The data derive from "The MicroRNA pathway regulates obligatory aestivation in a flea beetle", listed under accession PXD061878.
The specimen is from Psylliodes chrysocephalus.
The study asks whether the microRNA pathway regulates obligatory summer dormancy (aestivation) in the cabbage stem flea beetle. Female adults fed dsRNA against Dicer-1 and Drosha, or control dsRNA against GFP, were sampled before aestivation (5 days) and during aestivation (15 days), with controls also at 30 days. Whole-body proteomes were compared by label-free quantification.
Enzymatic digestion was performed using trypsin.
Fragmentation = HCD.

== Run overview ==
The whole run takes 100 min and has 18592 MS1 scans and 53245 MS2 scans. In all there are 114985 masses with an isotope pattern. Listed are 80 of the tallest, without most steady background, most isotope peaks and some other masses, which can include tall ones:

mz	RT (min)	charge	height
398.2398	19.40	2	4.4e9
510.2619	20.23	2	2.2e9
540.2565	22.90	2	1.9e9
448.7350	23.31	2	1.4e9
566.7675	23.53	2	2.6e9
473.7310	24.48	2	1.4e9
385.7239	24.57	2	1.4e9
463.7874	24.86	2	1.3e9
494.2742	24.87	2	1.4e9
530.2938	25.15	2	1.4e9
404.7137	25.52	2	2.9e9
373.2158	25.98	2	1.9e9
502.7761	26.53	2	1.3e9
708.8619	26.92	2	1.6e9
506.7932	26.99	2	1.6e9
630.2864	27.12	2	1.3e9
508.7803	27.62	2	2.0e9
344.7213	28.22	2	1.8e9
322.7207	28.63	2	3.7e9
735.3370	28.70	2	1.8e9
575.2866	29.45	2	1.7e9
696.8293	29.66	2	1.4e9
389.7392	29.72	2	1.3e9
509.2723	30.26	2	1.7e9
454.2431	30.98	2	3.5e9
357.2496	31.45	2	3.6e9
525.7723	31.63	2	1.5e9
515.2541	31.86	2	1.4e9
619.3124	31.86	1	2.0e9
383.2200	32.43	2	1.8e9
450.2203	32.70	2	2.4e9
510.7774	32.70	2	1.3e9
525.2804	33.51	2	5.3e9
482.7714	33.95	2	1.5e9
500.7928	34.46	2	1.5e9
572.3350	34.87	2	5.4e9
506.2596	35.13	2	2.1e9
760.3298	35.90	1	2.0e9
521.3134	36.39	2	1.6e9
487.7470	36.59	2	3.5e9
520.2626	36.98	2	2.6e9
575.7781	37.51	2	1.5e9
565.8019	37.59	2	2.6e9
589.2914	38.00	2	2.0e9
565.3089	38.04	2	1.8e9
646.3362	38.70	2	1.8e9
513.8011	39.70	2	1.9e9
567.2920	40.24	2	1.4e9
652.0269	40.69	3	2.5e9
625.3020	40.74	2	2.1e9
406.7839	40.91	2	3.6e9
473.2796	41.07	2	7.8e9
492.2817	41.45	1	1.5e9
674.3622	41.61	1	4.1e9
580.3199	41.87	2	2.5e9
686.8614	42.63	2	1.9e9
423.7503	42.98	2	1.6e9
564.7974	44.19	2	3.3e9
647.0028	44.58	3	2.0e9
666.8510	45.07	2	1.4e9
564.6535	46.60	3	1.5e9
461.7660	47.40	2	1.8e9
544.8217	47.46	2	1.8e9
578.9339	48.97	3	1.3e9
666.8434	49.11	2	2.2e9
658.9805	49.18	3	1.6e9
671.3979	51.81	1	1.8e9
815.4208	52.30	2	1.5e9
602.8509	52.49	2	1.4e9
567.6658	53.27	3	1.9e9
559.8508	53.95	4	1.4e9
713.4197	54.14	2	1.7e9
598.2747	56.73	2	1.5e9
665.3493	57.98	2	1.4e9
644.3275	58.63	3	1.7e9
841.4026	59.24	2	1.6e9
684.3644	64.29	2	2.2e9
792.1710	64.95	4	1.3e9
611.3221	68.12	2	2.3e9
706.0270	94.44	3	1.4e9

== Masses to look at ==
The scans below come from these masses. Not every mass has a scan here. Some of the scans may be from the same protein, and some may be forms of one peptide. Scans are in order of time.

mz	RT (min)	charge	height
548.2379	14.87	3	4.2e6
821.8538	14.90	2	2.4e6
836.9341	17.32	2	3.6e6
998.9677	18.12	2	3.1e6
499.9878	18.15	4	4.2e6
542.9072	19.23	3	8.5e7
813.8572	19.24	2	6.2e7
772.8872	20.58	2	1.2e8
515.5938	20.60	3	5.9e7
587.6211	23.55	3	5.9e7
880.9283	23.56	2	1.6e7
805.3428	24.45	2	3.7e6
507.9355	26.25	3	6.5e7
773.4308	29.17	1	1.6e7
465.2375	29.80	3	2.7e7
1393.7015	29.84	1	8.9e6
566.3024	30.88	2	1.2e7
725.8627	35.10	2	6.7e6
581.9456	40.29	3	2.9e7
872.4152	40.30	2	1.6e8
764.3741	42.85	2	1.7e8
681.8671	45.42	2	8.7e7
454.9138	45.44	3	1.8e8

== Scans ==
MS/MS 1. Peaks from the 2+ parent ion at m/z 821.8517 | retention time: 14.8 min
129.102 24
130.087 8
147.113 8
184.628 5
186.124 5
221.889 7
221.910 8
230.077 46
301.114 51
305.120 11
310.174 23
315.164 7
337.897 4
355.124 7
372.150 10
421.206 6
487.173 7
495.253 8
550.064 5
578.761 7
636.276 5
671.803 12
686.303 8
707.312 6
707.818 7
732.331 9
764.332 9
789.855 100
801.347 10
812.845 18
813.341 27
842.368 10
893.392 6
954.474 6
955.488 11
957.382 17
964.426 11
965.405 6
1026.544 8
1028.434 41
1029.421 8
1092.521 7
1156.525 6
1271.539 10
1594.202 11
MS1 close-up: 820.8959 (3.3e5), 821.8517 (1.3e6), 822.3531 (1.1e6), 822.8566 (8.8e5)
Candidates, best first:
1) DNAADKADAM[+15.9949]EGQYK, very high, 99%
Protein: Tropomyosin (PSYICH_LOCUS13360, A0A9P0GL25)
What each peak is: y1-H2O = 129.102 | y1-NH3 = 130.087 | y1 = 147.113 | b2 = 230.077 | b3 = 301.114 | y2 = 310.174 | internal-ADK = 315.164 | b4-NH3 = 355.124 | b4 = 372.150 | y3-NH3 = 421.206 | b5 = 487.173 | y4 = 495.253 | y10++ = 578.761 | y11++ = 636.276 | y12++ = 671.803 | b7 = 686.303 | y13++ = 707.312 | y13++ iso1 = 707.818 | y14++ = 764.332 | precursor-CH4SO++ = 789.855 | b8 = 801.347 | precursor-H2O++ = 812.845 | precursor-NH3++ = 813.341 | y7 = 842.368 | y8-CH4SO = 893.392 | y8 = 957.382 | y9-CH4SO = 964.426 | y9 = 1028.434 | y10-CH4SO = 1092.521 | y10 = 1156.525 | y11 = 1271.539

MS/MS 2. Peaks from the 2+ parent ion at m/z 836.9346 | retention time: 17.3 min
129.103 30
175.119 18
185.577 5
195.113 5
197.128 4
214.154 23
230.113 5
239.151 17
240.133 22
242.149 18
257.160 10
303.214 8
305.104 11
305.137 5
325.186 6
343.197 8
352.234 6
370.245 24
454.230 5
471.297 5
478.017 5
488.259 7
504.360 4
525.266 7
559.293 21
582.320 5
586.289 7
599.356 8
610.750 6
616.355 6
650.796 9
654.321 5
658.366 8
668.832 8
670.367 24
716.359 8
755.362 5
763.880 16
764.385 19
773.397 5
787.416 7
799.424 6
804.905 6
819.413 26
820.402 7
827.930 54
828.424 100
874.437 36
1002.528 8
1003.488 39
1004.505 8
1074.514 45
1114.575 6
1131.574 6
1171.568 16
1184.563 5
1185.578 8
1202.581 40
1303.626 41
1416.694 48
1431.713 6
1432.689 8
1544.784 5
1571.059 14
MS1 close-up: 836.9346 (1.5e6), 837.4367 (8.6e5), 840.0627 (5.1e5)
Candidates, best first:
1) KQLTQAESEVAAQNR, very high, 99%
Protein: Tropomyosin (PSYICH_LOCUS13360, A0A9P0GL25)
What each peak is: y1 = 175.119 | internal-QL-CO = 214.154 | internal-TQ = 230.113 | b2-H2O = 239.151 | b2-NH3 = 240.133 | internal-QL = 242.149 | b2 = 257.160 | internal-QLT-H2O = 325.186 | internal-QLT = 343.197 | b3-H2O = 352.234 | b3 = 370.245 | b4 = 471.297 | y4 = 488.259 | y5 = 559.293 | b5-NH3 = 582.320 | b5 = 599.356 | y6 = 658.366 | y14-H2O++ = 763.880 | y14-NH3++ = 764.385 | y7 = 787.416 | b7 = 799.424 | precursor-H2O++ = 827.930 | precursor-NH3++ = 828.424 | y8 = 874.437 | y9 = 1003.488 | y10 = 1074.514 | b10 = 1114.575 | y11-H2O = 1184.563 | y11 = 1202.581 | y12 = 1303.626 | y13 = 1416.694 | y14 = 1544.784

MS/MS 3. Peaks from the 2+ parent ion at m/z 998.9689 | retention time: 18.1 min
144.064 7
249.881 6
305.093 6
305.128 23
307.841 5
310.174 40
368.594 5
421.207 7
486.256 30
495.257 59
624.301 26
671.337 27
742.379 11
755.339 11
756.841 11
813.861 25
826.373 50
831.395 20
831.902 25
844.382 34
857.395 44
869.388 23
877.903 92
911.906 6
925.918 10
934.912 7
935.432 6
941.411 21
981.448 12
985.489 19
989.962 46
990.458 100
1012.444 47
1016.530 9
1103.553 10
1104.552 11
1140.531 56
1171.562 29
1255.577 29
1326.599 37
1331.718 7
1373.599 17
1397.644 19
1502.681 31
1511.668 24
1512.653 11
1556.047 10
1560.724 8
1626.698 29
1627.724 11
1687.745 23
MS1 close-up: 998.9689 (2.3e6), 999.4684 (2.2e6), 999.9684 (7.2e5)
Candidates, best first:
1) LEKDNAADKADAMEGQYK, very high, 99%
Protein: Tropomyosin (PSYICH_LOCUS13360, A0A9P0GL25)
What each peak is: y2 = 310.174 | y3-NH3 = 421.207 | b4 = 486.256 | y4 = 495.257 | y5 = 624.301 | b6 = 671.337 | b7 = 742.379 | y6 = 755.339 | y15++ = 813.861 | y7 = 826.373 | b16++ = 844.382 | b8 = 857.395 | y16-NH3++ = 869.388 | y16++ = 877.903 | b17++ = 925.918 | y8 = 941.411 | b9 = 985.489 | precursor-H2O++ = 989.962 | precursor-NH3++ = 990.458 | y9 = 1012.444 | y10 = 1140.531 | b11 = 1171.562 | y11 = 1255.577 | y12 = 1326.599 | y13 = 1397.644 | b14 = 1502.681 | y14 = 1511.668 | y15 = 1626.698 | b16 = 1687.745

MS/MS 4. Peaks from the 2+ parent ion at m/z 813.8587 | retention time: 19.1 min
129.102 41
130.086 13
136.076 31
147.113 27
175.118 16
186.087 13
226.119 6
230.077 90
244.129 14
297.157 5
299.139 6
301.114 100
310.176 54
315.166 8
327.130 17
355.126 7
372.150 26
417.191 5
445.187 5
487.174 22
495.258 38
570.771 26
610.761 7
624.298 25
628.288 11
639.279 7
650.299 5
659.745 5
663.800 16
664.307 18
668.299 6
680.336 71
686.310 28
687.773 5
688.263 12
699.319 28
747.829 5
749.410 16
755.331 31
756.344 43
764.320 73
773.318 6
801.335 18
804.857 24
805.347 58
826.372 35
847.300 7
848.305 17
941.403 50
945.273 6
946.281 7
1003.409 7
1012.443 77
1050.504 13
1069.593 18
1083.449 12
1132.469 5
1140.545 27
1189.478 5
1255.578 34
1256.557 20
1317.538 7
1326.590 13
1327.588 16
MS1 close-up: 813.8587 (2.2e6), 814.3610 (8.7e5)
Relative to scan 1, this peptide measures about 15.99 Da lighter. Recurring here: that scan's b3, b4, b5, b7, b8, y1, y2 and y4. Shifted by that mass, divided by the ion's charge: that scan's y7 to 826.372, y8 to 941.403, y9 to 1012.443, y10 to 1140.545, y10++ to 570.771.
Candidates, best first:
1) DNAADKADAMEGQYK, very high, 99%
Protein: Tropomyosin (PSYICH_LOCUS13360, A0A9P0GL25)
What each peak is: y1-H2O = 129.102 | y1-NH3 = 130.086 | imm Y = 136.076 | y1 = 147.113 | internal-NA = 186.087 | b2 = 230.077 | internal-DK = 244.129 | b3 = 301.114 | y2 = 310.176 | internal-ADK = 315.166 | b4-NH3 = 355.126 | b4 = 372.150 | b5 = 487.174 | y4 = 495.258 | y10++ = 570.771 | y5 = 624.298 | y11++ = 628.288 | y12++ = 663.800 | y12++ iso1 = 664.307 | b7-H2O = 668.299 | b7 = 686.310 | y13++ = 699.319 | y14-NH3++ = 747.829 | y6 = 755.331 | y14++ = 756.344 | b8 = 801.335 | precursor-H2O++ = 804.857 | precursor-NH3++ = 805.347 | y7 = 826.372 | y8 = 941.403 | b10 = 1003.409 | y9 = 1012.443 | b11 = 1132.469 | y10 = 1140.545 | b12 = 1189.478 | y11 = 1255.578 | b13 = 1317.538 | y12 = 1326.590 | y12 iso1 = 1327.588

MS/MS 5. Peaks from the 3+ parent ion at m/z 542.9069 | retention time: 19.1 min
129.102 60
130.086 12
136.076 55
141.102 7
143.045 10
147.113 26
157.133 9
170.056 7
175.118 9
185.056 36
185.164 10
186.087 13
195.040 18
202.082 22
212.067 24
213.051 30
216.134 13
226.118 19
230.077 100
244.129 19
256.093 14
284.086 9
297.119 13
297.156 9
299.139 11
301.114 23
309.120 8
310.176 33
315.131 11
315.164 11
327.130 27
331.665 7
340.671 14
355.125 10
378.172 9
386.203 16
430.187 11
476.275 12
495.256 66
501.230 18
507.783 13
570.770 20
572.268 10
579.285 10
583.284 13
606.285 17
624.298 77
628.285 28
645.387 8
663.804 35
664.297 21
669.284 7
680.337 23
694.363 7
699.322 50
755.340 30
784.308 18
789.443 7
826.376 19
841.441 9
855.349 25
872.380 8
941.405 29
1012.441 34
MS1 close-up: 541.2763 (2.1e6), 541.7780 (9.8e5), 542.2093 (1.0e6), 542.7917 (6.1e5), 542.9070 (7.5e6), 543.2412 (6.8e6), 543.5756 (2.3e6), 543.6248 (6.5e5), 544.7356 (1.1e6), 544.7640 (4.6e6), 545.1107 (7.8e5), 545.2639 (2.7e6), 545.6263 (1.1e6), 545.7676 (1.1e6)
The same neutral mass as scan 4, at another charge and at about the same time. Shared peaks include scan 4's y6, y7, y8, y9, y10++, y11++, y12++ and y13++.
Candidates, best first:
1) DNAADKADAMEGQYK, very high, 99%
Protein: Tropomyosin (PSYICH_LOCUS13360, A0A9P0GL25)
What each peak is: y1-H2O = 129.102 | y1-NH3 = 130.086 | imm Y = 136.076 | y1 = 147.113 | internal-NA = 186.087 | a2 = 202.082 | b2-H2O = 212.067 | b2-NH3 = 213.051 | internal-DK-CO = 216.134 | b2 = 230.077 | internal-DK = 244.129 | b3-NH3 = 284.086 | internal-EGQ-H2O = 297.119 | b3 = 301.114 | y2 = 310.176 | internal-EGQ = 315.131 | internal-ADK = 315.164 | b4-NH3 = 355.125 | y6++ = 378.172 | internal-AADK = 386.203 | y4 = 495.256 | y10++ = 570.770 | y5-H2O = 606.285 | y5 = 624.298 | y11++ = 628.285 | y12++ = 663.804 | b7-NH3 = 669.284 | y13++ = 699.322 | y6 = 755.340 | b8-NH3 = 784.308 | y7 = 826.376 | b9-NH3 = 855.349 | b9 = 872.380 | y8 = 941.405 | y9 = 1012.441

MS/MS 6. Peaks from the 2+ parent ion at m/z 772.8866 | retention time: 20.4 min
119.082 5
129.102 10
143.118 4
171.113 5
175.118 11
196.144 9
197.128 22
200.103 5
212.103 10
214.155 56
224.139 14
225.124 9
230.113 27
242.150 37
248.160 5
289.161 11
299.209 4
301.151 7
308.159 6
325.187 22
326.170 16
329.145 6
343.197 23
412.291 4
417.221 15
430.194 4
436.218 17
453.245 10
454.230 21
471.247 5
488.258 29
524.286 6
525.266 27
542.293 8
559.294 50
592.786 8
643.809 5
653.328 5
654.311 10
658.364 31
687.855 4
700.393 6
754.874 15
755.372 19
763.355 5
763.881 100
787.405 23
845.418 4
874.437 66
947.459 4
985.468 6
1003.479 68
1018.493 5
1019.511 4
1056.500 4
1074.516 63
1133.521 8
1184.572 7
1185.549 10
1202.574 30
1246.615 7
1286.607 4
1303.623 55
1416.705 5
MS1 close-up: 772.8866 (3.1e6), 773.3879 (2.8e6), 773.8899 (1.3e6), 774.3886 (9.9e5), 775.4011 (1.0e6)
Against scan 2, this peptide measures about 128.10 Da lighter. The peaks in common include that scan's y6, y7, y8, y9, y10, y11, y12 and y13. Moved by the same mass: scan 2's b3 to 242.150 (b2 here), b4 to 343.197 (b3 here).
Candidates, best first:
1) QLTQAESEVAAQNR, very high, 99%
Protein: Tropomyosin (PSYICH_LOCUS13360, A0A9P0GL25)
What each peak is: internal-VA-CO = 143.118 | internal-VA = 171.113 | y1 = 175.118 | internal-QA = 200.103 | internal-TQ-H2O = 212.103 | a2 = 214.155 | b2-H2O = 224.139 | b2-NH3 = 225.124 | internal-TQ = 230.113 | b2 = 242.150 | y2 = 289.161 | internal-TQA = 301.151 | b3-H2O = 325.187 | b3-NH3 = 326.170 | internal-QAE = 329.145 | b3 = 343.197 | y3 = 417.221 | internal-TQAE = 430.194 | b4-H2O = 453.245 | b4-NH3 = 454.230 | y4 = 488.258 | b5-H2O = 524.286 | b5-NH3 = 525.266 | b5 = 542.293 | y5 = 559.294 | y11-H2O++ = 592.786 | b6-H2O = 653.328 | b6-NH3 = 654.311 | y6 = 658.364 | precursor-H2O++ = 763.881 | y7 = 787.405 | y8 = 874.437 | y9-H2O = 985.468 | y9 = 1003.479 | y10-H2O = 1056.500 | y10 = 1074.516 | y11-H2O = 1184.572 | y11-NH3 = 1185.549 | y11 = 1202.574 | y12-NH3 = 1286.607 | y12 = 1303.623 | y13 = 1416.705

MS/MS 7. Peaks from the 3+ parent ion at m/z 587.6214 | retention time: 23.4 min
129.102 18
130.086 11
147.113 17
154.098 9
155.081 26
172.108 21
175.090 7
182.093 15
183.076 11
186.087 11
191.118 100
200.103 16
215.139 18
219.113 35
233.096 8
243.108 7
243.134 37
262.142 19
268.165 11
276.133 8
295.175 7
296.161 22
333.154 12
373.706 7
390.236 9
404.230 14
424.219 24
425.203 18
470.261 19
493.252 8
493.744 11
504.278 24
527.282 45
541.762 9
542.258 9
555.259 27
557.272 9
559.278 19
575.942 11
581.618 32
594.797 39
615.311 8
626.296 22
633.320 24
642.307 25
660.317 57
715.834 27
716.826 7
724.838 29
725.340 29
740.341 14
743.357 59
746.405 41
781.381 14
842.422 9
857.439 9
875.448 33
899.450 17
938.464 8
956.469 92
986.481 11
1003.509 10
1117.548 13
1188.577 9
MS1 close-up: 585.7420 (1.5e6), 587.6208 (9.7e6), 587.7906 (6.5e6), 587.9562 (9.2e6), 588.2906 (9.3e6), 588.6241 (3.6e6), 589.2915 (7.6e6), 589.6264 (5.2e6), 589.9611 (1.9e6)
Candidates, best first:
1) QALEMANQELENKDK, very high, 99%
Protein: Tropomyosin (PSYICH_LOCUS13360, A0A9P0GL25)
What each peak is: y1-H2O = 129.102 | y1-NH3 = 130.086 | y1 = 147.113 | a2 = 172.108 | b2-H2O = 182.093 | b2-NH3 = 183.076 | internal-AN = 186.087 | b2 = 200.103 | internal-LE-CO = 215.139 | internal-NQ = 243.108 | internal-LE = 243.134 | y2 = 262.142 | b3-H2O = 295.175 | b3-NH3 = 296.161 | y6++ = 373.706 | y3 = 390.236 | b4-H2O = 424.219 | b4-NH3 = 425.203 | y8-H2O++ = 493.252 | y8-NH3++ = 493.744 | y4 = 504.278 | b5-H2O = 555.259 | y9++ = 559.278 | precursor-H2O+++ = 581.618 | y10++ = 594.797 | y5-H2O = 615.311 | b6-H2O = 626.296 | y5 = 633.320 | y11++ = 660.317 | y12-H2O++ = 715.834 | y12++ = 724.838 | y12++ iso1 = 725.340 | b7-H2O = 740.341 | y6 = 746.405 | y13++ = 781.381 | y7-H2O = 857.439 | y7 = 875.448 | y8-NH3 = 986.481 | y8 = 1003.509 | y9 = 1117.548 | y10 = 1188.577

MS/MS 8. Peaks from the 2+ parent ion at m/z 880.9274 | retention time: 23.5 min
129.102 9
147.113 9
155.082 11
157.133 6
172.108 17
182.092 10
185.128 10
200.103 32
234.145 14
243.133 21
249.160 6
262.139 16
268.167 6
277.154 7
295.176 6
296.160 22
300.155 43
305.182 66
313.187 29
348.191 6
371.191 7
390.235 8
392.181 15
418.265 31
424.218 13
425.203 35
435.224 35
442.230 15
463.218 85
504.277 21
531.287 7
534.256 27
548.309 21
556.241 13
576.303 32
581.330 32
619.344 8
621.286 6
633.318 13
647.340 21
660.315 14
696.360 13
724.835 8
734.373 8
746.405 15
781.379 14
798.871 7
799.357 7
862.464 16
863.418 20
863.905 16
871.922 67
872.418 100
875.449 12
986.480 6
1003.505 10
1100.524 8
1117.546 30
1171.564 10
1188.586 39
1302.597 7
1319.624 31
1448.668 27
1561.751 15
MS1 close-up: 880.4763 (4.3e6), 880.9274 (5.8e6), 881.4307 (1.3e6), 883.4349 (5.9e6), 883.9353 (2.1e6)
The same neutral mass as scan 7, in a different charge state and at about the same time. Recurring here: scan 7's y6, y7, y8, y9, y10, y11++, y12++ and y13++.
Candidates, best first:
1) QALEMANQELENKDK, very high, 99%
Protein: Tropomyosin (PSYICH_LOCUS13360, A0A9P0GL25)
What each peak is: y1-H2O = 129.102 | y1 = 147.113 | internal-AL-CO = 157.133 | a2 = 172.108 | b2-H2O = 182.092 | internal-AL = 185.128 | b2 = 200.103 | internal-LE = 243.133 | y2 = 262.139 | b3-H2O = 295.176 | b3-NH3 = 296.160 | b3 = 313.187 | internal-QEL = 371.191 | y3 = 390.235 | b4-H2O = 424.218 | b4-NH3 = 425.203 | b4 = 442.230 | y4 = 504.277 | b5-NH3 = 556.241 | y5 = 633.318 | y11++ = 660.315 | y12++ = 724.835 | y6 = 746.405 | y13++ = 781.379 | b14-H2O++ = 798.871 | b14-NH3++ = 799.357 | precursor-H2O++ = 871.922 | precursor-NH3++ = 872.418 | y7 = 875.449 | y8-NH3 = 986.480 | y8 = 1003.505 | y9-NH3 = 1100.524 | y9 = 1117.546 | y10-NH3 = 1171.564 | y10 = 1188.586 | y11-NH3 = 1302.597 | y11 = 1319.624 | y12 = 1448.668 | y13 = 1561.751

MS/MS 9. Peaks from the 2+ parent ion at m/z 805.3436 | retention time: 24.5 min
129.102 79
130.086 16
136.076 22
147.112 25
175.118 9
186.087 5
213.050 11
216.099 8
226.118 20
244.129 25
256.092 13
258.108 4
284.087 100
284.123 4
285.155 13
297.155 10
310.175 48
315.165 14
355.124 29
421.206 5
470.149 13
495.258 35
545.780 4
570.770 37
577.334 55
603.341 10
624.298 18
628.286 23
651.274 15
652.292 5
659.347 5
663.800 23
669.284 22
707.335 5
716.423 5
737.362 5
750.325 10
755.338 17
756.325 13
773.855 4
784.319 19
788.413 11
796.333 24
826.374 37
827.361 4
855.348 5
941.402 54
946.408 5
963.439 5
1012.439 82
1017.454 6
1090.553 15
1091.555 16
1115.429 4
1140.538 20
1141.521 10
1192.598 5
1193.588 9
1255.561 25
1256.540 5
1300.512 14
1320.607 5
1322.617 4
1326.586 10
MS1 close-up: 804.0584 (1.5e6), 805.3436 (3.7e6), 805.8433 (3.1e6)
Relative to scan 5, the neutral mass is about 17.03 Da lighter. The peaks in common include that scan's y5, y6, y7, y8, y9, y10++, y11++ and y12++. Shifted by that mass: scan 5's b2 to 213.050, b3 to 284.087, b9 to 855.348.
Candidates, best first:
1) DN[-17.0265]AADKADAMEGQYK, moderate, 70%
2) other, very low, 30%
Protein: Tropomyosin (PSYICH_LOCUS13360, A0A9P0GL25), if the peptide is right
What each peak is: y1-H2O = 129.102 | y1-NH3 = 130.086 | imm Y = 136.076 | y1 = 147.112 | internal-GQ = 186.087 | b2 = 213.050 | internal-DK = 244.129 | a3 = 256.092 | internal-AAD = 258.108 | b3 = 284.087 | y2 = 310.175 | internal-ADK = 315.165 | b4 = 355.124 | y3-NH3 = 421.206 | b5 = 470.149 | y4 = 495.258 | y10++ = 570.770 | y5 = 624.298 | y11++ = 628.286 | b7-H2O = 651.274 | y12++ = 663.800 | b7 = 669.284 | y6 = 755.338 | precursor-H2O++ = 796.333 | y7 = 826.374 | b9 = 855.348 | y8 = 941.402 | y9 = 1012.439 | b11 = 1115.429 | y10 = 1140.538 | y11 = 1255.561 | b13 = 1300.512 | y12 = 1326.586

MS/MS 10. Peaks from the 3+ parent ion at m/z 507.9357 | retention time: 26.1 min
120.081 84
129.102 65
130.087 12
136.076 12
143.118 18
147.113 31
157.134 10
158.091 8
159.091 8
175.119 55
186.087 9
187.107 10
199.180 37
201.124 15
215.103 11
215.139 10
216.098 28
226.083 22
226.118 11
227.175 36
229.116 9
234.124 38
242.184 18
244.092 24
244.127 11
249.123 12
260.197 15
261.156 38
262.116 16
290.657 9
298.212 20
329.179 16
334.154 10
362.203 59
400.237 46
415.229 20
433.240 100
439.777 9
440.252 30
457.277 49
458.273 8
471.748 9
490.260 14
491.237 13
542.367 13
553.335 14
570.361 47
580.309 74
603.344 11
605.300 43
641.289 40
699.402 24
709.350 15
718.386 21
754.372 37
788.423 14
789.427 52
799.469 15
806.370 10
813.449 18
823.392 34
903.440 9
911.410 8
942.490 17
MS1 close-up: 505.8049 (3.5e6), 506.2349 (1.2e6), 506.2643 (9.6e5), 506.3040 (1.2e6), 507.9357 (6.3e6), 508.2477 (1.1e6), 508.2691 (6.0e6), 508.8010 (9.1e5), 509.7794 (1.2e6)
Candidates, best first:
1) KLSQIENEFATNK, very high, 99%
Protein: Tropomyosin (PSYICH_LOCUS13360, A0A9P0GL25)
What each peak is: imm F = 120.081 | y1-H2O = 129.102 | y1-NH3 = 130.087 | y1 = 147.113 | internal-LS = 201.124 | internal-SQ = 216.098 | internal-EN-H2O = 226.083 | b2 = 242.184 | internal-EN = 244.092 | y2-NH3 = 244.127 | y2 = 261.156 | y5++ = 290.657 | y3 = 362.203 | y4-H2O = 415.229 | y4 = 433.240 | b4-NH3 = 440.252 | b4 = 457.277 | b8++ = 471.748 | a5 = 542.367 | b5-NH3 = 553.335 | b5 = 570.361 | y5 = 580.309 | b6 = 699.402 | y6 = 709.350 | y7-NH3 = 806.370 | b7 = 813.449 | y7 = 823.392 | b8 = 942.490

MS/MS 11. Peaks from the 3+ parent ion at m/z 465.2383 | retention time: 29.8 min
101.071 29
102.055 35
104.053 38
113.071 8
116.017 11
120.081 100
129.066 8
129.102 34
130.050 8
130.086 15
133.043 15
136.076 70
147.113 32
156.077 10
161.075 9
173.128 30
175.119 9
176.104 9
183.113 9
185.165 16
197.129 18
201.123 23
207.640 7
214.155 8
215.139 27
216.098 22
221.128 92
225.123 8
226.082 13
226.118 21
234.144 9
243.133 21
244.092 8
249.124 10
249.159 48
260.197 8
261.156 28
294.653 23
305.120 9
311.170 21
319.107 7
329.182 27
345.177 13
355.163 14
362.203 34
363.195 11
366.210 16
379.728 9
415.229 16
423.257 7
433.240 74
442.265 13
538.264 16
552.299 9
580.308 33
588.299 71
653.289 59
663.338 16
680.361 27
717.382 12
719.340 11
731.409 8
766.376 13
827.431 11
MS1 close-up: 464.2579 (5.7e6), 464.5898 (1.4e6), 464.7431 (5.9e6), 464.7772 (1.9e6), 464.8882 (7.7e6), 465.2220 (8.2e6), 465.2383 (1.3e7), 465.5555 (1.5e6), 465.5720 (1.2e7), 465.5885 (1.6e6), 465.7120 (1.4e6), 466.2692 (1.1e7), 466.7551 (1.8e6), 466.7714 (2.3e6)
Compared with scan 10, the neutral mass is about 128.09 Da lighter. Shared peaks include that scan's y1, y2, y3, y4 and y5. Moved by the same mass: that scan's b4 to 329.182 (b3 here), b5 to 442.265 (b4 here).
Candidates, best first:
1) LSQIENEFATNK, very high, 99%
Protein: Tropomyosin (PSYICH_LOCUS13360, A0A9P0GL25)
What each peak is: imm Q = 101.071 | imm E = 102.055 | imm F = 120.081 | y1-H2O = 129.102 | y1-NH3 = 130.086 | y1 = 147.113 | a2 = 173.128 | b2-H2O = 183.113 | b2 = 201.123 | y2 = 261.156 | b3-H2O = 311.170 | b3 = 329.182 | y3-NH3 = 345.177 | y3 = 362.203 | y4-H2O = 415.229 | y4 = 433.240 | b4 = 442.265 | y5 = 580.308

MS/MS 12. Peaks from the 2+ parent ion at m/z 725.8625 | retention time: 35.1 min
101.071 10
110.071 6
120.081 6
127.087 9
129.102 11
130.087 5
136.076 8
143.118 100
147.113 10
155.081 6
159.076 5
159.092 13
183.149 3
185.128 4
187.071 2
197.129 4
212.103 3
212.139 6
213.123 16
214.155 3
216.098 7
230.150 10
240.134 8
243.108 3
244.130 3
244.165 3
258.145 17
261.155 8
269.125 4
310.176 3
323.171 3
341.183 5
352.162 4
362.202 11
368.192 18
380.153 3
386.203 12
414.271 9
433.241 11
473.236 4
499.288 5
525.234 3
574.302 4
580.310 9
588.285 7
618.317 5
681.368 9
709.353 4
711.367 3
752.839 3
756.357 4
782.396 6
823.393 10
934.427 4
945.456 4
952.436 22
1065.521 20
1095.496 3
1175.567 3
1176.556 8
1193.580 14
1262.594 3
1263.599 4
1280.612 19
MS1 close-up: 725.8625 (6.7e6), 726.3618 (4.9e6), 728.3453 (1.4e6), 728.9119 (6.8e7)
Against scan 11, this peptide measures about 57.02 Da heavier. Recurring here: that scan's y1, y2, y3, y4 and y5. Shifted by that mass: that scan's b2 to 258.145, b3 to 386.203, b4 to 499.288.
Candidates, best first:
1) [+57.0215]-LSQIENEFATNK, moderate, 75%
2) other, very low, 25%
Protein: Tropomyosin (PSYICH_LOCUS13360, A0A9P0GL25), if the peptide is right
What each peak is: imm Q = 101.071 | imm F = 120.081 | y1-H2O = 129.102 | y1-NH3 = 130.087 | a1 = 143.118 | y1 = 147.113 | internal-SQ = 216.098 | a2 = 230.150 | b2-H2O = 240.134 | y2-NH3 = 244.130 | b2 = 258.145 | y2 = 261.155 | y3 = 362.202 | b3-H2O = 368.192 | b3 = 386.203 | y4 = 433.241 | b4 = 499.288 | y5 = 580.310 | y10-H2O++ = 588.285 | y6 = 709.353 | y7 = 823.393 | y8-H2O = 934.427 | y8 = 952.436 | y9 = 1065.521 | y10-H2O = 1175.567 | y10-NH3 = 1176.556 | y10 = 1193.580 | y11-H2O = 1262.594 | y11-H2O iso1 = 1263.599 | y11 = 1280.612

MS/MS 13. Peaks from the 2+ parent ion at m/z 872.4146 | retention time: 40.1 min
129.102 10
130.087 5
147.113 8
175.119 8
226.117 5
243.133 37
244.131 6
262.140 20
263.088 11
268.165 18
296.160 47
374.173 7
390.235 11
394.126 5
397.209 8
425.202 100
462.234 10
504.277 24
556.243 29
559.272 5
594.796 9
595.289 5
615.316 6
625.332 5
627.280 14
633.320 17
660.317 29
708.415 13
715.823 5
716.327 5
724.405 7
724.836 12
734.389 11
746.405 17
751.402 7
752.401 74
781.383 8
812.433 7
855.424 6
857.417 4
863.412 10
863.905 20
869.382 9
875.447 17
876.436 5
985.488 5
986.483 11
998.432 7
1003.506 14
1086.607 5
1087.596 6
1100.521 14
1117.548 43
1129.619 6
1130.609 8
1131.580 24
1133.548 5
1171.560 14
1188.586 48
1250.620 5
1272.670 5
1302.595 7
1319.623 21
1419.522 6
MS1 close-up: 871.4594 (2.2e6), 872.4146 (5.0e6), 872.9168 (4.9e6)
Compared with scan 8, the neutral mass is about 17.03 Da lighter. Recurring here: that scan's y7, y8, y9, y10, y11, y11++, y12++ and y13++. Shifted by that mass: scan 8's b3 to 296.160, b4 to 425.202.
Candidates, best first:
1) [-17.0265]-QALEMANQELENKDK, very high, 99%
Protein: Tropomyosin (PSYICH_LOCUS13360, A0A9P0GL25)
What each peak is: y1-H2O = 129.102 | y1-NH3 = 130.087 | y1 = 147.113 | internal-LE = 243.133 | y2-H2O = 244.131 | y2 = 262.140 | a3 = 268.165 | b3 = 296.160 | internal-LEM = 374.173 | y3 = 390.235 | a4 = 397.209 | b4 = 425.202 | y4 = 504.277 | b5 = 556.243 | y9++ = 559.272 | y10++ = 594.796 | b6 = 627.280 | y5 = 633.320 | y11++ = 660.317 | y12-NH3++ = 716.327 | y12++ = 724.836 | y6 = 746.405 | y13++ = 781.383 | precursor-H2O++ = 863.412 | precursor-NH3++ = 863.905 | b8 = 869.382 | y7 = 875.447 | y8-H2O = 985.488 | y8-NH3 = 986.483 | b9 = 998.432 | y8 = 1003.506 | y9-NH3 = 1100.521 | y9 = 1117.548 | y10-NH3 = 1171.560 | y10 = 1188.586 | y11-NH3 = 1302.595 | y11 = 1319.623

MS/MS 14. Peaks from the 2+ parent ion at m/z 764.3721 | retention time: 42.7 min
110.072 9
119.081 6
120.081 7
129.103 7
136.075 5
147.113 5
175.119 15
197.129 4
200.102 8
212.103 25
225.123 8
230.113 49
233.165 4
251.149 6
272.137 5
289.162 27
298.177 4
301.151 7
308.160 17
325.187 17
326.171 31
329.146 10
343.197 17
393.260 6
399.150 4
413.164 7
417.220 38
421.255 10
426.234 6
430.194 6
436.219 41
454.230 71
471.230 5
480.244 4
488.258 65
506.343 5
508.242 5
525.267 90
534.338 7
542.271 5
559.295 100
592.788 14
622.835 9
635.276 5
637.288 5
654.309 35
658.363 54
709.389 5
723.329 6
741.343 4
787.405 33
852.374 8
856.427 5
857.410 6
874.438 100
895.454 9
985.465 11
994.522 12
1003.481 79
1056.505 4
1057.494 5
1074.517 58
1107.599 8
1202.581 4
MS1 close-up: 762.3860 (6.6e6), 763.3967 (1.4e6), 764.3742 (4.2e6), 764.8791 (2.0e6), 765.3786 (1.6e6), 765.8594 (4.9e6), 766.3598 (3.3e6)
Against scan 6, the neutral mass is about 17.03 Da lighter. Shared peaks include that scan's y4, y5, y6, y7, y8, y9, y10 and y11. Shifted by that mass: that scan's b2 to 225.123, b3 to 326.171, b5 to 525.267.
Candidates, best first:
1) [-17.0265]-QLTQAESEVAAQNR, very high, 99%
Protein: Tropomyosin (PSYICH_LOCUS13360, A0A9P0GL25)
What each peak is: y1 = 175.119 | a2 = 197.129 | internal-QA = 200.102 | internal-TQ-H2O = 212.103 | b2 = 225.123 | internal-TQ = 230.113 | y2-NH3 = 272.137 | y2 = 289.162 | a3 = 298.177 | internal-TQA = 301.151 | b3-H2O = 308.160 | internal-LTQ-H2O = 325.187 | b3 = 326.171 | internal-QAE = 329.146 | internal-LTQ = 343.197 | y3 = 417.220 | a4 = 426.234 | internal-TQAE = 430.194 | b4-H2O = 436.219 | b4 = 454.230 | y4-NH3 = 471.230 | y4 = 488.258 | b5-NH3 = 508.242 | b5 = 525.267 | y5-NH3 = 542.271 | y5 = 559.295 | y11-H2O++ = 592.788 | b6-NH3 = 637.288 | b6 = 654.309 | y6 = 658.363 | b7-H2O = 723.329 | b7 = 741.343 | y7 = 787.405 | b8-H2O = 852.374 | y8-H2O = 856.427 | y8-NH3 = 857.410 | y8 = 874.438 | y9-H2O = 985.465 | y9 = 1003.481 | y10-H2O = 1056.505 | y10-NH3 = 1057.494 | y10 = 1074.517 | y11 = 1202.581

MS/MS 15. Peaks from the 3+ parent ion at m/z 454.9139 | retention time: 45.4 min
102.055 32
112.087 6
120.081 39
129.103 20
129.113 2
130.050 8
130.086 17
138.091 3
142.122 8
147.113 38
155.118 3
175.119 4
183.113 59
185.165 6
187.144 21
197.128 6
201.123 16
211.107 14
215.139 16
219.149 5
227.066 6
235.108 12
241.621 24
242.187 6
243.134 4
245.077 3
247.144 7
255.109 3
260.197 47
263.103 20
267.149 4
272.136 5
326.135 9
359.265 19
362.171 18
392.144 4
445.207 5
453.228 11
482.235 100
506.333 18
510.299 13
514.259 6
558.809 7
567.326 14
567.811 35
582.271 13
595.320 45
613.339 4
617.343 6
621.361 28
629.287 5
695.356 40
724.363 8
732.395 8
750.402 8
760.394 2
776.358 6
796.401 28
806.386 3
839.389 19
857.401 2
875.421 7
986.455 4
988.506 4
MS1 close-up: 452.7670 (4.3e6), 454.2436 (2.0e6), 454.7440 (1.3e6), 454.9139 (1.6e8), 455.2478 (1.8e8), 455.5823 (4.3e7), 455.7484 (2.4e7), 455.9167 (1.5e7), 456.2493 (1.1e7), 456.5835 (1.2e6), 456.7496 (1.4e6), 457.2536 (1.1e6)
Candidates, best first:
1) EVDRLEDFVLK, very high, 99%
Protein: a variant or close relative of Tropomyosin (PSYICH_LOCUS13360, A0A9P0GL25)
What each peak is: a1 = 102.055 | imm R-NH3 = 112.087 | imm F = 120.081 | y1-H2O = 129.103 | imm R = 129.113 | y1-NH3 = 130.086 | y1 = 147.113 | a2 = 201.123 | b2-H2O = 211.107 | internal-FV-CO = 219.149 | internal-ED-H2O = 227.066 | internal-DF-CO = 235.108 | b4-H2O++ = 241.621 | y2-H2O = 242.187 | internal-LE = 243.134 | internal-ED = 245.077 | internal-FV = 247.144 | y2 = 260.197 | internal-DF = 263.103 | internal-DR = 272.136 | b3-H2O = 326.135 | y3 = 359.265 | internal-DFV = 362.171 | internal-EDF = 392.144 | b4-H2O = 482.235 | y4 = 506.333 | y8++ = 510.299 | internal-DRLE = 514.259 | y9-H2O++ = 558.809 | y9++ = 567.811 | b5-H2O = 595.320 | y10++ = 617.343 | y5 = 621.361 | b6-H2O = 724.363 | y6-H2O = 732.395 | y6 = 750.402 | b7-H2O = 839.389 | b7 = 857.401 | b8-H2O = 986.455
Probable second peptide in the scan: ITLEFMR, charge 2, m/z 455.25; its peaks: y1 = 175.119 | b2 = 215.139 | y3 = 453.228 | y4 = 582.271 | y5 = 695.356 | y6 = 796.401

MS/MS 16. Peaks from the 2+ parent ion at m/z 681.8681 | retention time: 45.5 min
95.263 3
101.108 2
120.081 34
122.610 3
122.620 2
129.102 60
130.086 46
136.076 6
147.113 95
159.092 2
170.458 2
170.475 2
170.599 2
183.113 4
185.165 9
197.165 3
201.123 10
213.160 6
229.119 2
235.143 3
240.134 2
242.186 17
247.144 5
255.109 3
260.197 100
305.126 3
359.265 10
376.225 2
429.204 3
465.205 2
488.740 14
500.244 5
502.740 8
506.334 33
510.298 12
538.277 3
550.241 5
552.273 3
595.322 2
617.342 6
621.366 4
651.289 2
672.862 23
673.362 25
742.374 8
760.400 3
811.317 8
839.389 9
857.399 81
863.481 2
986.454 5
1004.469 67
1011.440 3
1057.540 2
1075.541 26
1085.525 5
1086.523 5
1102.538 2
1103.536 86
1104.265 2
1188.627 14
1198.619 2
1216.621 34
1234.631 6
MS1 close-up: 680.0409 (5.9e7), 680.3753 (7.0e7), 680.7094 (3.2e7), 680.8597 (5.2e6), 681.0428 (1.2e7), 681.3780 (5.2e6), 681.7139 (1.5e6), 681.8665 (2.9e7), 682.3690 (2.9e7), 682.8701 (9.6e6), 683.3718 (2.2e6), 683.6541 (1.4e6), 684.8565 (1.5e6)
The same neutral mass as scan 15, in a different charge state and at about the same time. Recurring here: scan 15's b7, y1, y2, y3, y4, y5, y8++ and y10++.
Candidates, best first:
1) EVDRLEDFVLK, very high, 99%
Protein: a variant or close relative of Tropomyosin (PSYICH_LOCUS13360, A0A9P0GL25)
What each peak is: imm K = 101.108 | imm F = 120.081 | y1-H2O = 129.102 | y1-NH3 = 130.086 | y1 = 147.113 | internal-VL-CO = 185.165 | a2 = 201.123 | internal-VL = 213.160 | b2 = 229.119 | y2-H2O = 242.186 | internal-FV = 247.144 | y2 = 260.197 | y3 = 359.265 | b7++ = 429.204 | b4 = 500.244 | b8++ = 502.740 | y4 = 506.334 | y8++ = 510.298 | b9++ = 552.273 | b5-H2O = 595.322 | y10++ = 617.342 | y5 = 621.366 | precursor-H2O++ = 672.862 | precursor-H2O++ iso1 = 673.362 | b6 = 742.374 | b7-H2O = 839.389 | b7 = 857.399 | y7 = 863.481 | b8-H2O = 986.454 | b8 = 1004.469 | a9 = 1075.541 | b9-H2O = 1085.525 | b9-H2O iso1 = 1086.523 | b9 = 1103.536 | a10 = 1188.627 | b10-H2O = 1198.619 | b10 = 1216.621

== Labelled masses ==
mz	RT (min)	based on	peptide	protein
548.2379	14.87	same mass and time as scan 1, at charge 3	DNAADKADAM[+15.9949]EGQYK	Tropomyosin (A0A9P0GL25)
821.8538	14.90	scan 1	DNAADKADAM[+15.9949]EGQYK	Tropomyosin (A0A9P0GL25)
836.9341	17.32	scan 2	KQLTQAESEVAAQNR	Tropomyosin (A0A9P0GL25)
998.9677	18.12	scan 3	LEKDNAADKADAMEGQYK	Tropomyosin (A0A9P0GL25)
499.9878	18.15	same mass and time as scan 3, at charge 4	LEKDNAADKADAMEGQYK	Tropomyosin (A0A9P0GL25)
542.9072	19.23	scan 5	DNAADKADAMEGQYK	Tropomyosin (A0A9P0GL25)
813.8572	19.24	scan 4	DNAADKADAMEGQYK	Tropomyosin (A0A9P0GL25)
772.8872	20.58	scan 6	QLTQAESEVAAQNR	Tropomyosin (A0A9P0GL25)
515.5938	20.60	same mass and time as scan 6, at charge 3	QLTQAESEVAAQNR	Tropomyosin (A0A9P0GL25)
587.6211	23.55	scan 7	QALEMANQELENKDK	Tropomyosin (A0A9P0GL25)
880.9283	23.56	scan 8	QALEMANQELENKDK	Tropomyosin (A0A9P0GL25)
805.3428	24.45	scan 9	DN[-17.0265]AADKADAMEGQYK (uncertain)	Tropomyosin (A0A9P0GL25), if the peptide is right
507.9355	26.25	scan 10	KLSQIENEFATNK	Tropomyosin (A0A9P0GL25)
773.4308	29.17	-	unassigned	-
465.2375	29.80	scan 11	LSQIENEFATNK	Tropomyosin (A0A9P0GL25)
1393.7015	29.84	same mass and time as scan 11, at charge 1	LSQIENEFATNK	Tropomyosin (A0A9P0GL25)
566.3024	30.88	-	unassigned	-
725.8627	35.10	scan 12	[+57.0215]-LSQIENEFATNK (uncertain)	Tropomyosin (A0A9P0GL25), if the peptide is right
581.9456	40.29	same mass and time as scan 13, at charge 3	[-17.0265]-QALEMANQELENKDK	Tropomyosin (A0A9P0GL25)
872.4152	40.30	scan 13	[-17.0265]-QALEMANQELENKDK	Tropomyosin (A0A9P0GL25)
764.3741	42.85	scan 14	[-17.0265]-QLTQAESEVAAQNR	Tropomyosin (A0A9P0GL25)
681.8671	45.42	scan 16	EVDRLEDFVLK	a variant or close relative of Tropomyosin (A0A9P0GL25)
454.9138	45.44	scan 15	EVDRLEDFVLK	a variant or close relative of Tropomyosin (A0A9P0GL25)

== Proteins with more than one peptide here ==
- Scans 1, 2, 3, 4, 5, 6, 7, 8, 10, 11, 13, 14, 15 and 16: 8 peptides of Tropomyosin (PSYICH_LOCUS13360, A0A9P0GL25) or of its close relatives. Scans 9 and 12 may belong here too.